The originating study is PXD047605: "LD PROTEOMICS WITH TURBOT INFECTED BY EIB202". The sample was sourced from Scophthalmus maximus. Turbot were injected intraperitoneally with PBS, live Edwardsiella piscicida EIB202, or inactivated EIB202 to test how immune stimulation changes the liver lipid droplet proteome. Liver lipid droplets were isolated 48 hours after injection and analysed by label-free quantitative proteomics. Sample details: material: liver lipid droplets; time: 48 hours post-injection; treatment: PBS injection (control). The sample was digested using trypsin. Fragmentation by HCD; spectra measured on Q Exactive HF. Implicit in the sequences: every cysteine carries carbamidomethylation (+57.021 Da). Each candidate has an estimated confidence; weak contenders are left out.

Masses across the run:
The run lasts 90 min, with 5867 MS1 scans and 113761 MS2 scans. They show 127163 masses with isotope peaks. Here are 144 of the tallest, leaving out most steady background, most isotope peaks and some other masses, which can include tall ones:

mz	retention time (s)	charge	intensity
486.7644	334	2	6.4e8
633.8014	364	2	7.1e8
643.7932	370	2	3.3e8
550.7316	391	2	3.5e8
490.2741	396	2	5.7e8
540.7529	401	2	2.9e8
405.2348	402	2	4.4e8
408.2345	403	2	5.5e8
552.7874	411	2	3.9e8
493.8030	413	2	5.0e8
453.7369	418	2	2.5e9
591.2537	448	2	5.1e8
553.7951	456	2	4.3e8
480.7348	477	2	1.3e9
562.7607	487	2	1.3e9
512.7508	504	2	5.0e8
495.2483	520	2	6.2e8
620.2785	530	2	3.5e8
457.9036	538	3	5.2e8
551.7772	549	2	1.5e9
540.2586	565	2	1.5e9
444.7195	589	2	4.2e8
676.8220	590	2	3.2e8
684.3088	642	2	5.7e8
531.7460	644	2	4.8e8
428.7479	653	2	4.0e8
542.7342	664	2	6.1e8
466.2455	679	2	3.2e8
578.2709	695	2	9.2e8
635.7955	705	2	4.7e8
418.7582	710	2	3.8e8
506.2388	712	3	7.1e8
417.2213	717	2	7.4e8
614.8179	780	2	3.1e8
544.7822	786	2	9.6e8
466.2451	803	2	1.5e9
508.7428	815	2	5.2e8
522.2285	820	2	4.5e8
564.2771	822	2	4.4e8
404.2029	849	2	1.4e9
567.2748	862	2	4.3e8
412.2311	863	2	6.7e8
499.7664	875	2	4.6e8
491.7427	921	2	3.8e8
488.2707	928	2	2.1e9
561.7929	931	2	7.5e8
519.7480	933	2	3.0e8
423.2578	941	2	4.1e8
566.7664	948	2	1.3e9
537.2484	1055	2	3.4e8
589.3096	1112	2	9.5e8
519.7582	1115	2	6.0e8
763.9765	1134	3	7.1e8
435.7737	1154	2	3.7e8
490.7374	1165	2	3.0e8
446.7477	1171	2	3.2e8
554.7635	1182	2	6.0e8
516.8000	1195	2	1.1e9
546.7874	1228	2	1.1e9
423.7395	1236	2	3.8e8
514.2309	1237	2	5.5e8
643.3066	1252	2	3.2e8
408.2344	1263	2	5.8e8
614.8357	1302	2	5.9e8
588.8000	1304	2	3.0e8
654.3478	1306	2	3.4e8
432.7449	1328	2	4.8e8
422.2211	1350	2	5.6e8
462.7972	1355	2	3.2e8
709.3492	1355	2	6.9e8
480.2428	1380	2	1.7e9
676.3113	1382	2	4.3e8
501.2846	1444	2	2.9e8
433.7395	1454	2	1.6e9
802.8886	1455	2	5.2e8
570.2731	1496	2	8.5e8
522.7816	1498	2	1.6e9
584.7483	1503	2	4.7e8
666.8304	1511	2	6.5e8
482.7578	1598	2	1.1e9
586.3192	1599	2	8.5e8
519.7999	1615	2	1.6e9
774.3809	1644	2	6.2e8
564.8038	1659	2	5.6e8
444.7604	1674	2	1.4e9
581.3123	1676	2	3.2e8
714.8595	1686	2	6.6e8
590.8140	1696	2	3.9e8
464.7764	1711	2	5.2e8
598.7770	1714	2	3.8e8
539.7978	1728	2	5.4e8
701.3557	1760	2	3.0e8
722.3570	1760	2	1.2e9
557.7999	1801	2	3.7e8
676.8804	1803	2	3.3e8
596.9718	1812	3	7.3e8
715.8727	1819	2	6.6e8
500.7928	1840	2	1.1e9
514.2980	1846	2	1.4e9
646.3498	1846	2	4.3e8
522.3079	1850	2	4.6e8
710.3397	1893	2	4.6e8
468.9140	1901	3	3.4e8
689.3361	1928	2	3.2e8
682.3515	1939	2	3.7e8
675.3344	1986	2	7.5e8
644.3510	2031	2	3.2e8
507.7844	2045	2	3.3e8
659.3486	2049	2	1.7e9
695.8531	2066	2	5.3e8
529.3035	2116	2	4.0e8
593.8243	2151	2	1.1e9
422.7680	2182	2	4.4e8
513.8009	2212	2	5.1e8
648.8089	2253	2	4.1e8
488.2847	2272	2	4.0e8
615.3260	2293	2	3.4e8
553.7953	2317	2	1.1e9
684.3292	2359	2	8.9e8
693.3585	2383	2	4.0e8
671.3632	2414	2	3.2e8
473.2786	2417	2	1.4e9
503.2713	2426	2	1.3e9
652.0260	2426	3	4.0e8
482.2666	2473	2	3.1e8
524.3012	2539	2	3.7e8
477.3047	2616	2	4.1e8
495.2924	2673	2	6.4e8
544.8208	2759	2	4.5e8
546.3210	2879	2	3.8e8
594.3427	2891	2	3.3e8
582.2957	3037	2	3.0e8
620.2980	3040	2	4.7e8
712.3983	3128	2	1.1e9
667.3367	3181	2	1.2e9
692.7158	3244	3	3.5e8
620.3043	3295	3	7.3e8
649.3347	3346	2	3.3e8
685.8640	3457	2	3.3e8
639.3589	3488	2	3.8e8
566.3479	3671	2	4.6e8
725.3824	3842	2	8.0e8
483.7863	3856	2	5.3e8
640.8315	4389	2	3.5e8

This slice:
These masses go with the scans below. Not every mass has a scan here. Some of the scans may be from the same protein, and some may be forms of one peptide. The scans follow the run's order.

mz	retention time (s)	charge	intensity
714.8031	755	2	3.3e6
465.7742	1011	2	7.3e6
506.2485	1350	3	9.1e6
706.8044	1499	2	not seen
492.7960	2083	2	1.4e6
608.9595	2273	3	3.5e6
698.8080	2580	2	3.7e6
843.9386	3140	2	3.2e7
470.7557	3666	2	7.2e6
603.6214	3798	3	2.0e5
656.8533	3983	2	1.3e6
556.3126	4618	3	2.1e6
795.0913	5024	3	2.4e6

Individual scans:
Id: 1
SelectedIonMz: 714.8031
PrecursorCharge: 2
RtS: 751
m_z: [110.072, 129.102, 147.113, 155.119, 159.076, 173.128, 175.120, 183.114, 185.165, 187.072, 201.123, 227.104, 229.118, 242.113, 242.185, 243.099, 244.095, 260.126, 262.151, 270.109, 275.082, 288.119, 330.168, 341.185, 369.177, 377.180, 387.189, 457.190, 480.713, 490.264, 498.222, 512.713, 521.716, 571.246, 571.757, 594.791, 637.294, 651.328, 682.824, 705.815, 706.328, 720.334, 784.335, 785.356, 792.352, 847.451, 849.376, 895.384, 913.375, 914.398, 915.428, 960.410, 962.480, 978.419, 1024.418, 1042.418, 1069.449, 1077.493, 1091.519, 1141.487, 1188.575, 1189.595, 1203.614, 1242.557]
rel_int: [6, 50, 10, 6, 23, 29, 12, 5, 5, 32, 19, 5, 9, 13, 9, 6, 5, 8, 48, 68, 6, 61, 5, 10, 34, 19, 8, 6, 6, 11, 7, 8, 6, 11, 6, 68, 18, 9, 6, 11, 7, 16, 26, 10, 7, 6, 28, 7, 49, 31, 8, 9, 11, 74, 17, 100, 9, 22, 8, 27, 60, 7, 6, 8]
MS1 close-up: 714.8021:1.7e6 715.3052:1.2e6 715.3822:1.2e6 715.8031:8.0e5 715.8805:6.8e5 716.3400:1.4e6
Putative IDs: {"DATVEEM(+15.99)M(+15.99)LDSR": "99%"}
From: phosphoethanolamine N-methyltransferase (pmt, A0A8D3B842)
Peak identities:
* 175.120 = y1+
* 262.151 = y2+
* 377.180 = y3+
* 490.264 = y4+
* 637.294 = y5+
* 784.335 = y6+
* 913.375 = y7+
* 457.190 = y7++
* 1042.418 = y8+
* 521.716 = y8++
* 1141.487 = y9+
* 571.246 = y9++
* 187.072 = b2+
* 288.119 = b3+
* 387.189 = b4+
* 720.334 = y6-CH4SO+
* 849.376 = y7-CH4SO+
* 978.419 = y8-CH4SO+
* 1024.418 = y8-H2O+
* 512.713 = y8-H2O++
* 1077.493 = y9-CH4SO+
* 270.109 = b3-H2O+
* 369.177 = b4-H2O+
* 498.222 = b5-H2O+
* 159.076 = a2+
* 260.126 = a3+
* 173.128 = int TV-CO
* 183.114 = int TV-H2O
* 201.123 = int TV
* 229.118 = int VE
* 330.168 = int TVE
Probable co-eluting peptide: KLPEDTELTAGQK (2+), giving y1+ 147.113, b2+ 242.185, y8+ 847.451, y9+ 962.480, y10+ 1091.519, y11+ 1188.575

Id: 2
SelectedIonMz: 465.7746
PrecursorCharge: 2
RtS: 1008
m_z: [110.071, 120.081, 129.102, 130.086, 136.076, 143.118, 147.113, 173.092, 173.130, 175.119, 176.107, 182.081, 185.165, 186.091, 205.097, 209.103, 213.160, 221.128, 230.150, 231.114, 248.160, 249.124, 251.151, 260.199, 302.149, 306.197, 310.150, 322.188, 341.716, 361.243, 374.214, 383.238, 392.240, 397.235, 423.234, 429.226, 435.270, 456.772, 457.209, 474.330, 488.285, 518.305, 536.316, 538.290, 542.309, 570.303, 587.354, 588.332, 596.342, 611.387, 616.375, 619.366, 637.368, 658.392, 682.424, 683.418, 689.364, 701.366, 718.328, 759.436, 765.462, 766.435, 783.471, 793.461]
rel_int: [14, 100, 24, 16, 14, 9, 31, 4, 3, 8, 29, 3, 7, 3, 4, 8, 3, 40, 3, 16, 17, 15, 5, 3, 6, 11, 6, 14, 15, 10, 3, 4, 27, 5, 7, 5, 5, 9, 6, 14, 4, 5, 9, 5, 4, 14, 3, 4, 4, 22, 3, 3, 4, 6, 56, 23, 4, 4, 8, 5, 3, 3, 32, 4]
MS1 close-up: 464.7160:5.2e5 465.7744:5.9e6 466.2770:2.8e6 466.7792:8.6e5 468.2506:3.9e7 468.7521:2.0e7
Putative IDs: {"FTAHLLTK": "99%"}
From: phosphoethanolamine N-methyltransferase (pmt, A0A8D3B842)
Peak identities:
* 147.113 = y1+
* 248.160 = y2+
* 361.243 = y3+
* 474.330 = y4+
* 611.387 = y5+
* 306.197 = y5++
* 682.424 = y6+
* 341.716 = y6++
* 783.471 = y7+
* 392.240 = y7++
* 249.124 = b2+
* 570.303 = b5+
* 129.102 = y1-H2O+
* 130.086 = y1-NH3+
* 230.150 = y2-H2O+
* 765.462 = y7-H2O+
* 383.238 = y7-H2O++
* 231.114 = b2-H2O+
* 302.149 = b3-H2O+
* 221.128 = a2+
* 542.309 = a5+
* 456.772 = parent-H2O++
* 173.092 = int TA
* 209.103 = int AH
* 251.151 = int HL
* 310.150 = int TAH
* 322.188 = int AHL
* 423.234 = int TAHL
* 435.270 = int AHLL
* 110.071 = immonium H
* 120.081 = immonium F

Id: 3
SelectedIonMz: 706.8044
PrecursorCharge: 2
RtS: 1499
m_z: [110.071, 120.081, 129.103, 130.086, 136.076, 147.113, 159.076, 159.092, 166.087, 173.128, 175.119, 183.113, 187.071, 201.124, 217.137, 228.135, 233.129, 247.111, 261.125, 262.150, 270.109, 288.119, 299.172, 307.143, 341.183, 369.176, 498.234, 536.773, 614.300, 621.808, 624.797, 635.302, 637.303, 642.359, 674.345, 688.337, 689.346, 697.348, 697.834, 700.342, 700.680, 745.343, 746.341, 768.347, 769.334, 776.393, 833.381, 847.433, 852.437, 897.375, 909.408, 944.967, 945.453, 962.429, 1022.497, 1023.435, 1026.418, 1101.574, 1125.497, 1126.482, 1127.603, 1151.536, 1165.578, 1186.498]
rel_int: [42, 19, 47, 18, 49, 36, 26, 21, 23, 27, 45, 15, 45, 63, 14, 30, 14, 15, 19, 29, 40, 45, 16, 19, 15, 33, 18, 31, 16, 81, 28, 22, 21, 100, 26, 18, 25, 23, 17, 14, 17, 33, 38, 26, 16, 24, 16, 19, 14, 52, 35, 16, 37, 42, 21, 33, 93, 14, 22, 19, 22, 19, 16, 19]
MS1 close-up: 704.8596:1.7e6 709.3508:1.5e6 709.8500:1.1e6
Compared with scan 1, this peptide measures about 16.00 Da lighter. Shared peaks include scan 1's b2+, b3+, y1+, y2+ and y5+. Shifted by that mass: scan 1's y6+ to 768.347, y7+ to 897.375, y8+ to 1026.418, y9+ to 1125.497.
Putative IDs: {"DATVEEMM(+15.99)LDSR": "90%", "DATVEEM(+15.99)MLDSR": "5%"}
Same sequence; the site is what is uncertain.
From: phosphoethanolamine N-methyltransferase (pmt, A0A8D3B842)
Peak identities (best match):
* 175.119 = y1+
* 262.150 = y2+
* 637.303 = y5+
* 768.347 = y6+
* 897.375 = y7+
* 1026.418 = y8+
* 1125.497 = y9+
* 187.071 = b2+
* 288.119 = b3+
* 833.381 = y7-CH4SO+
* 962.429 = y8-CH4SO+
* 270.109 = b3-H2O+
* 369.176 = b4-H2O+
* 159.076 = a2+

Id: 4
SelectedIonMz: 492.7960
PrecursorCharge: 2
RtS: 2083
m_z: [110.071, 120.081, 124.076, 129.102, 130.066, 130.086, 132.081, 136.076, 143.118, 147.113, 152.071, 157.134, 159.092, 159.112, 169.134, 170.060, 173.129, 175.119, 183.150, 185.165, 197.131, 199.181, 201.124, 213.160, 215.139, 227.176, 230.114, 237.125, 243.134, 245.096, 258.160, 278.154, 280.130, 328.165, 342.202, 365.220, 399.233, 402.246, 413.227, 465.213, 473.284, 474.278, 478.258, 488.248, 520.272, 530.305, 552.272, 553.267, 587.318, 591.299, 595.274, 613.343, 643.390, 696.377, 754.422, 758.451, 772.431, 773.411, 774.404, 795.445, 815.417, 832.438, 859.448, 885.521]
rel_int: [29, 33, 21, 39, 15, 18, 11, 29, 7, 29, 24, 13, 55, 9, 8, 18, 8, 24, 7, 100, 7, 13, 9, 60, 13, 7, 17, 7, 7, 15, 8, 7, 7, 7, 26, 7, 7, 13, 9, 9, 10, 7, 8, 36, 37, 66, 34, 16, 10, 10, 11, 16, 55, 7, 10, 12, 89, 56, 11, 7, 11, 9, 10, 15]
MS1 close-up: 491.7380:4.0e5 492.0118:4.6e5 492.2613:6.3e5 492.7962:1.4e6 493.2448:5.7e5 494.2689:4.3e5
Putative IDs: {"VLELGAGIGR": "99%"}
From: phosphoethanolamine N-methyltransferase (pmt, A0A8D3B842)
Peak identities:
* 175.119 = y1+
* 402.246 = y4+
* 473.284 = y5+
* 530.305 = y6+
* 643.390 = y7+
* 772.431 = y8+
* 885.521 = y9+
* 213.160 = b2+
* 342.202 = b3+
* 754.422 = y8-H2O+
* 185.165 = a2+

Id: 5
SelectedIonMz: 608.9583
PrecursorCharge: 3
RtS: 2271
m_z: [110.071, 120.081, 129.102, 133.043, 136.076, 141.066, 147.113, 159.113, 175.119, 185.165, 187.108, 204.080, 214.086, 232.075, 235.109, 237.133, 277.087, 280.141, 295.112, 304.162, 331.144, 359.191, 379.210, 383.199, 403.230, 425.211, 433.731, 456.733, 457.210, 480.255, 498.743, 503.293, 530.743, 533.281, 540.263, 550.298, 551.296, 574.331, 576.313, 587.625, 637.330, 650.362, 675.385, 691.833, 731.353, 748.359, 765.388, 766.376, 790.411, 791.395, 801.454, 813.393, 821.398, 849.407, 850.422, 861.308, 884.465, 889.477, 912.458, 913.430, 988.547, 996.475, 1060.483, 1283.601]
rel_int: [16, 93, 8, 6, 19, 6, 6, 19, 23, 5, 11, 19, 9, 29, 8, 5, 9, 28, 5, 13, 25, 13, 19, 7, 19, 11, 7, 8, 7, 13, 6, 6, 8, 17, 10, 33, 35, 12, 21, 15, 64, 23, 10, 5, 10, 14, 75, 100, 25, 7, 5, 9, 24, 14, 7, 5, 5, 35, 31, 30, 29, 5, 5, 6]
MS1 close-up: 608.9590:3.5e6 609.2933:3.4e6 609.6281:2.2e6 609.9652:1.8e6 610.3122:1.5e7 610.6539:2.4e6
Putative IDs: {"AAHVTAVDFM(+15.99)ESFVER": "99%"}
From: phosphoethanolamine N-methyltransferase (pmt, A0A8D3B842)
Peak identities:
* 175.119 = y1+
* 304.162 = y2+
* 403.230 = y3+
* 550.298 = y4+
* 637.330 = y5+
* 766.376 = y6+
* 457.210 = y7++
* 1060.483 = y8+
* 530.743 = y8++
* 280.141 = b3+
* 379.210 = b4+
* 480.255 = b5+
* 551.296 = b6+
* 650.362 = b7+
* 765.388 = b8+
* 383.199 = b8++
* 912.458 = b9+
* 456.733 = b9++
* 748.359 = y6-H2O+
* 849.407 = y7-CH4SO+
* 425.211 = y7-CH4SO++
* 996.475 = y8-CH4SO+
* 498.743 = y8-CH4SO++
* 533.281 = b6-H2O+
* 884.465 = a9+
* 587.625 = parent-CH4SO+++
* 235.109 = int SF
* 237.133 = int HV
* 277.087 = int M(+15.99)E
* 295.112 = int FM(+15.99)
* 110.071 = immonium H
* 120.081 = immonium F

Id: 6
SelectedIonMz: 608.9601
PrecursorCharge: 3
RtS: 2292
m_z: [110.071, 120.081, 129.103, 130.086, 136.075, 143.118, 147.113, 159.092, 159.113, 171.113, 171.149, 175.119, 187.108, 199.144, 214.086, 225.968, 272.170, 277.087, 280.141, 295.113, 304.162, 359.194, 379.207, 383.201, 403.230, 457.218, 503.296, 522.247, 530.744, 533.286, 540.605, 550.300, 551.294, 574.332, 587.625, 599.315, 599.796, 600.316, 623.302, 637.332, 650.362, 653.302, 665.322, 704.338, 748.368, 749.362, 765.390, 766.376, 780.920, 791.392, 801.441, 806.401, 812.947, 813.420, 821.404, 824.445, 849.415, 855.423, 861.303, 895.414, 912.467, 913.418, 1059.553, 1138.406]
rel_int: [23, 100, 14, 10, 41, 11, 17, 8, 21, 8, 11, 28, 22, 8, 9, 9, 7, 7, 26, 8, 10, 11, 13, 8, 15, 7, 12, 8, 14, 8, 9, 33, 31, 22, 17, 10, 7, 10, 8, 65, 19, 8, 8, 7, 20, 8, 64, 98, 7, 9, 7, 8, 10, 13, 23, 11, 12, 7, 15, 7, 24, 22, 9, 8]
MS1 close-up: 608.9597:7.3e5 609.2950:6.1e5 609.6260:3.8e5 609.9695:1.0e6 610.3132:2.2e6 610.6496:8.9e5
The same precursor as scan 5 and at about the same time. The peaks in common include that scan's b9+, y1+, y2+, y3+, y4+, y5+, y6+ and y8++.
Putative IDs: {"AAHVTAVDFM(+15.99)ESFVER": "99%"}
From: phosphoethanolamine N-methyltransferase (pmt, A0A8D3B842)
Peak identities:
* 175.119 = y1+
* 304.162 = y2+
* 403.230 = y3+
* 550.300 = y4+
* 637.332 = y5+
* 766.376 = y6+
* 913.418 = y7+
* 530.744 = y8++
* 280.141 = b3+
* 379.207 = b4+
* 551.294 = b6+
* 650.362 = b7+
* 765.390 = b8+
* 383.201 = b8++
* 912.467 = b9+
* 748.368 = y6-H2O+
* 849.415 = y7-CH4SO+
* 533.286 = b6-H2O+
* 587.625 = parent-CH4SO+++
* 143.118 = int AV-CO
* 171.113 = int AV
* 277.087 = int M(+15.99)E
* 295.113 = int FM(+15.99)
* 110.071 = immonium H
* 120.081 = immonium F

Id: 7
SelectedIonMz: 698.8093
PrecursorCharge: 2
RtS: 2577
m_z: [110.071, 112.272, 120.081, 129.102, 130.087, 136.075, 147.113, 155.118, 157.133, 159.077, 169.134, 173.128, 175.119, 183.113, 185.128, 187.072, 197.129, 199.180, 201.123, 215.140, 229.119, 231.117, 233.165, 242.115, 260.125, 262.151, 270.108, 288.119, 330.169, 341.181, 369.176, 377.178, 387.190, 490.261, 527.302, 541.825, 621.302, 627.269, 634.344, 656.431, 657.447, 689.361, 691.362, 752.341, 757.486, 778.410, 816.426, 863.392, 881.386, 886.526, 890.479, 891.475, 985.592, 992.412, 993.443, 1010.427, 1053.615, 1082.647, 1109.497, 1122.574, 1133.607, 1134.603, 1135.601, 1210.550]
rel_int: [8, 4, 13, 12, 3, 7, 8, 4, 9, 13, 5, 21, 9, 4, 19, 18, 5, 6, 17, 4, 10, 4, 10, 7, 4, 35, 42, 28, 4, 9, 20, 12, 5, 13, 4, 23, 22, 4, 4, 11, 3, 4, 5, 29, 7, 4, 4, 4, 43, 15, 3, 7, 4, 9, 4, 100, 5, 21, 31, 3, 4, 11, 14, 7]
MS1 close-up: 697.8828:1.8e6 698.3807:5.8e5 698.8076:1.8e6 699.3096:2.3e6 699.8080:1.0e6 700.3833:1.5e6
Against scan 3, this peptide measures about 15.99 Da lighter. Recurring here: that scan's b2+, b3+, y1+ and y2+. Shifted by that mass: that scan's y5+ to 621.302, y6+ to 752.341, y7+ to 881.386, y8+ to 1010.427, y9+ to 1109.497.
Putative IDs: {"DATVEEMMLDSR": "99%"}
From: phosphoethanolamine N-methyltransferase (pmt, A0A8D3B842)
Peak identities:
* 175.119 = y1+
* 262.151 = y2+
* 377.178 = y3+
* 490.261 = y4+
* 621.302 = y5+
* 752.341 = y6+
* 881.386 = y7+
* 1010.427 = y8+
* 1109.497 = y9+
* 1210.550 = y10+
* 187.072 = b2+
* 288.119 = b3+
* 387.190 = b4+
* 992.412 = y8-H2O+
* 270.108 = b3-H2O+
* 369.176 = b4-H2O+
* 627.269 = b6-H2O+
* 159.077 = a2+
* 260.125 = a3+
* 173.128 = int TV-CO
* 183.113 = int TV-H2O
* 201.123 = int TV
* 229.119 = int VE

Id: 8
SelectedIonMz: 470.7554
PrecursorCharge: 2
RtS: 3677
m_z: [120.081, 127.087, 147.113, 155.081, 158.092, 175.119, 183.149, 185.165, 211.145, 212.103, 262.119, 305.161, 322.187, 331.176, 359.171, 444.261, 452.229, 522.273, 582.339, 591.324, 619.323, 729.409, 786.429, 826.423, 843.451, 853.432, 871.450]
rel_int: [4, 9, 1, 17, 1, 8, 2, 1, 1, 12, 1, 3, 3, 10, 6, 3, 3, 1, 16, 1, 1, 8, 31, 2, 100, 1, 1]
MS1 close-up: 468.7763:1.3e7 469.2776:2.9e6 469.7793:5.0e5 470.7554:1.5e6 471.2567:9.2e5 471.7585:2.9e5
Putative IDs: {"PGGFLFFR": "99%"}
From: phosphoethanolamine N-methyltransferase (pmt, A0A8D3B842)
Peak identities:
* 175.119 = y1+
* 322.187 = y2+
* 582.339 = y4+
* 729.409 = y5+
* 786.429 = y6+
* 843.451 = y7+
* 155.081 = b2+
* 212.103 = b3+
* 359.171 = b4+
* 619.323 = b6+
* 158.092 = y1-NH3+
* 305.161 = y2-NH3+
* 452.229 = y3-NH3+
* 826.423 = y7-NH3+
* 127.087 = a2+
* 331.176 = a4+
* 262.119 = int GGF
* 120.081 = immonium F

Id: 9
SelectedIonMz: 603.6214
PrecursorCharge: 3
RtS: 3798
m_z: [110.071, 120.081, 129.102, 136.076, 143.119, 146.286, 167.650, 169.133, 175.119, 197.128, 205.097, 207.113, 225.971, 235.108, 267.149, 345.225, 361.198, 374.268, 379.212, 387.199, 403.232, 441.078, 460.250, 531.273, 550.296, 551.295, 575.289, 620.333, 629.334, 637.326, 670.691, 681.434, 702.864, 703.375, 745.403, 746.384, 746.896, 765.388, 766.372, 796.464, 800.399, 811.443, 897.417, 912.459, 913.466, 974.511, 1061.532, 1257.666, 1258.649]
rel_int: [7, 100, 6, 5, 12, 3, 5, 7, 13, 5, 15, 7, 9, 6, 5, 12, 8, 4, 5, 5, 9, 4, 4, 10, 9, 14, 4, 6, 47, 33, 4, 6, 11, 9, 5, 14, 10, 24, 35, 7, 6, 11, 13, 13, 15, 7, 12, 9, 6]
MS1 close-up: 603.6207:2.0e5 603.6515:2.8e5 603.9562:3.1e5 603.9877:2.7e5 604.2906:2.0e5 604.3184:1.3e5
Compared with scan 5, this peptide measures about 16.01 Da lighter. Shared peaks include scan 5's b6+, b8+, b9+, y1+, y3+, y4+, y5+ and y6+.
Putative IDs: {"AAHVTAVDFMESFVER": "90%"}
From: phosphoethanolamine N-methyltransferase (pmt, A0A8D3B842)
Peak identities:
* 175.119 = y1+
* 403.232 = y3+
* 550.296 = y4+
* 637.326 = y5+
* 766.372 = y6+
* 897.417 = y7+
* 379.212 = b4+
* 551.295 = b6+
* 765.388 = b8+
* 912.459 = b9+
* 361.198 = b4-H2O+
* 267.149 = b6-H2O++
* 207.113 = int SF-CO
* 235.108 = int SF
* 110.071 = immonium H
* 120.081 = immonium F

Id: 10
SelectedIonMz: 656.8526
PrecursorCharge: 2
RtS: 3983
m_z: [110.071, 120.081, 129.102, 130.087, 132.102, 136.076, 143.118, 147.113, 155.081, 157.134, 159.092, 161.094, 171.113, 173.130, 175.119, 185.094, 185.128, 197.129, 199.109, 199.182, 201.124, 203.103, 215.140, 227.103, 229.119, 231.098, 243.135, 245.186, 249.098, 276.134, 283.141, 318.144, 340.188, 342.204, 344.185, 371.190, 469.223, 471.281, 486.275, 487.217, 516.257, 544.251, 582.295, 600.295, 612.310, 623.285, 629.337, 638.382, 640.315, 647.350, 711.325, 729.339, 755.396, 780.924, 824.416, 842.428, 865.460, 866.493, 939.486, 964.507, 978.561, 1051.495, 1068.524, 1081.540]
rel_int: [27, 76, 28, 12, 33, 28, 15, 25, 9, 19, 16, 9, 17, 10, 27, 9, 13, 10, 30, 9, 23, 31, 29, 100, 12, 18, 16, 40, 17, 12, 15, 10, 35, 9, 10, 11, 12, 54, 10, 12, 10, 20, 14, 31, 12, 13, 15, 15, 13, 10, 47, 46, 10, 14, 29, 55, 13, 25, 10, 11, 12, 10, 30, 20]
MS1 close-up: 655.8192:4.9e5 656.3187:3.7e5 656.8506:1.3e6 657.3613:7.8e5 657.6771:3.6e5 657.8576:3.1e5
Putative IDs: {"ELTQQELPEIL": "99%"}
From: phosphoethanolamine N-methyltransferase (pmt, A0A8D3B842)
Peak identities:
* 132.102 = y1+
* 245.186 = y2+
* 471.281 = y4+
* 243.135 = b2+
* 344.185 = b3+
* 600.295 = b5+
* 729.339 = b6+
* 842.428 = b7+
* 939.486 = b8+
* 1068.524 = b9+
* 582.295 = b5-H2O+
* 711.325 = b6-H2O+
* 824.416 = b7-H2O+
* 1051.495 = b9-NH3+
* 215.140 = a2+
* 340.188 = int ELP
* 371.190 = int QEL
* 487.217 = int TQQE

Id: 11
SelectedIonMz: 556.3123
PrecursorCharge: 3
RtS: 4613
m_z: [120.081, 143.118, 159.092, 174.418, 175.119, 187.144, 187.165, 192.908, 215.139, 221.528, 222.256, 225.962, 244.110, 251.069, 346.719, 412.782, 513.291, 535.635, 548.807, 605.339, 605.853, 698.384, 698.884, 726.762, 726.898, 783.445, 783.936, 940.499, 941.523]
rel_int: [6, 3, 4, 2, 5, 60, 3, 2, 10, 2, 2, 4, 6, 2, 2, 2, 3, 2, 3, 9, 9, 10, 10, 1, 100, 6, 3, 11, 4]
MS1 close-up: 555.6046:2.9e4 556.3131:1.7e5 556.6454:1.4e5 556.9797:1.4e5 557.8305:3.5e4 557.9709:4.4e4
Putative IDs: {"TLGWLRPGGFLFFR": "99%"}
From: phosphoethanolamine N-methyltransferase (pmt, A0A8D3B842)
Peak identities:
* 175.119 = y1+
* 940.499 = y8+
* 548.807 = y9++
* 605.339 = y10++
* 698.384 = y11++
* 726.898 = y12++
* 783.445 = y13++
* 215.139 = b2+
* 187.144 = a2+
* 244.110 = int GW
* 513.291 = int GWLR
* 120.081 = immonium F
* 159.092 = immonium W
* 698.884 = y11++ 13C

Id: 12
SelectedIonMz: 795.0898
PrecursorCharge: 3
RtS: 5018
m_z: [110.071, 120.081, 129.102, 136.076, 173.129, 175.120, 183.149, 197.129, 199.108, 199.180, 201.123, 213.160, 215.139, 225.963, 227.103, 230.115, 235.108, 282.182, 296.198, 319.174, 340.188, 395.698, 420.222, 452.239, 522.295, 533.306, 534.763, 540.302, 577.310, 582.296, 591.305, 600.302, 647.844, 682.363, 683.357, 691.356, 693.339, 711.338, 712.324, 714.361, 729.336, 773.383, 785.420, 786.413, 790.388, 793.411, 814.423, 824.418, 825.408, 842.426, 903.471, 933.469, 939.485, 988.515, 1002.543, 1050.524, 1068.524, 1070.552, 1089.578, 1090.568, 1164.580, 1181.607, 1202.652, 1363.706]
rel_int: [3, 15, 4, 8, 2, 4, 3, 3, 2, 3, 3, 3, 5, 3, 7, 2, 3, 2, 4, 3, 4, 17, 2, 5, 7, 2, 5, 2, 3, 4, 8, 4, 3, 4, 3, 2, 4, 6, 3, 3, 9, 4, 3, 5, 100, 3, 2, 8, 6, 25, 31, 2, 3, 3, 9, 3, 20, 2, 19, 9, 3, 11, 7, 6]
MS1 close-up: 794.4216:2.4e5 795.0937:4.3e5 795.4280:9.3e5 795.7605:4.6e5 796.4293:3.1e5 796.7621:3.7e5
Against scan 10, this peptide measures about 1070.56 Da heavier. Shared peaks include scan 10's b5+, b6+, b7+, b8+ and b9+. Moved by the same mass: scan 10's y1+ to 1202.652 (y11+ here).
Putative IDs: {"ELTQQELPEILSVLPCLTGSR": "99%"}
From: phosphoethanolamine N-methyltransferase (pmt, A0A8D3B842)
Peak identities:
* 175.120 = y1+
* 319.174 = y3+
* 420.222 = y4+
* 533.306 = y5+
* 693.339 = y6+
* 790.388 = y7+
* 395.698 = y7++
* 903.471 = y8+
* 452.239 = y8++
* 1002.543 = y9+
* 1089.578 = y10+
* 1202.652 = y11+
* 600.302 = b5+
* 729.336 = b6+
* 842.426 = b7+
* 939.485 = b8+
* 1068.524 = b9+
* 1181.607 = b10+
* 582.296 = b5-H2O+
* 711.338 = b6-H2O+
* 712.324 = b6-NH3+
* 824.418 = b7-H2O+
* 825.408 = b7-NH3+
* 1050.524 = b9-H2O+
* 1164.580 = b10-NH3+
* 1363.706 = b12-H2O+
* 215.139 = a2+
* 173.129 = int LS-CO
* 199.108 = int PE-CO
* 201.123 = int LS
* 213.160 = int VL
* 227.103 = int PE
* 230.115 = int TQ
* 340.188 = int ELP
* 540.302 = int PEILS

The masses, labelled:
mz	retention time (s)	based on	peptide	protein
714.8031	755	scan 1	DATVEEM(+15.99)M(+15.99)LDSR	pmt
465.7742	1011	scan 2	FTAHLLTK	pmt
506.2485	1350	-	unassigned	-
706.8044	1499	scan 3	DATVEEMM(+15.99)LDSR (site uncertain)	pmt
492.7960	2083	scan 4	VLELGAGIGR	pmt
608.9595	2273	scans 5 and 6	AAHVTAVDFM(+15.99)ESFVER	pmt
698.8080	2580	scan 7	DATVEEMMLDSR	pmt
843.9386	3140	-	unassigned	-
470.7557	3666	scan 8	PGGFLFFR	pmt
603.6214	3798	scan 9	AAHVTAVDFMESFVER	pmt
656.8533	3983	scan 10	ELTQQELPEIL	pmt
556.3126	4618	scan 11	TLGWLRPGGFLFFR	pmt
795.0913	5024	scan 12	ELTQQELPEILSVLPCLTGSR	pmt

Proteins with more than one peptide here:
- Scans 1, 2, 3, 4, 5, 6, 7, 8, 9, 10, 11 and 12: 8 peptides of phosphoethanolamine N-methyltransferase (pmt, A0A8D3B842). These scans cover residues 11-22, 25-79 and 131-144 of its 485 residues.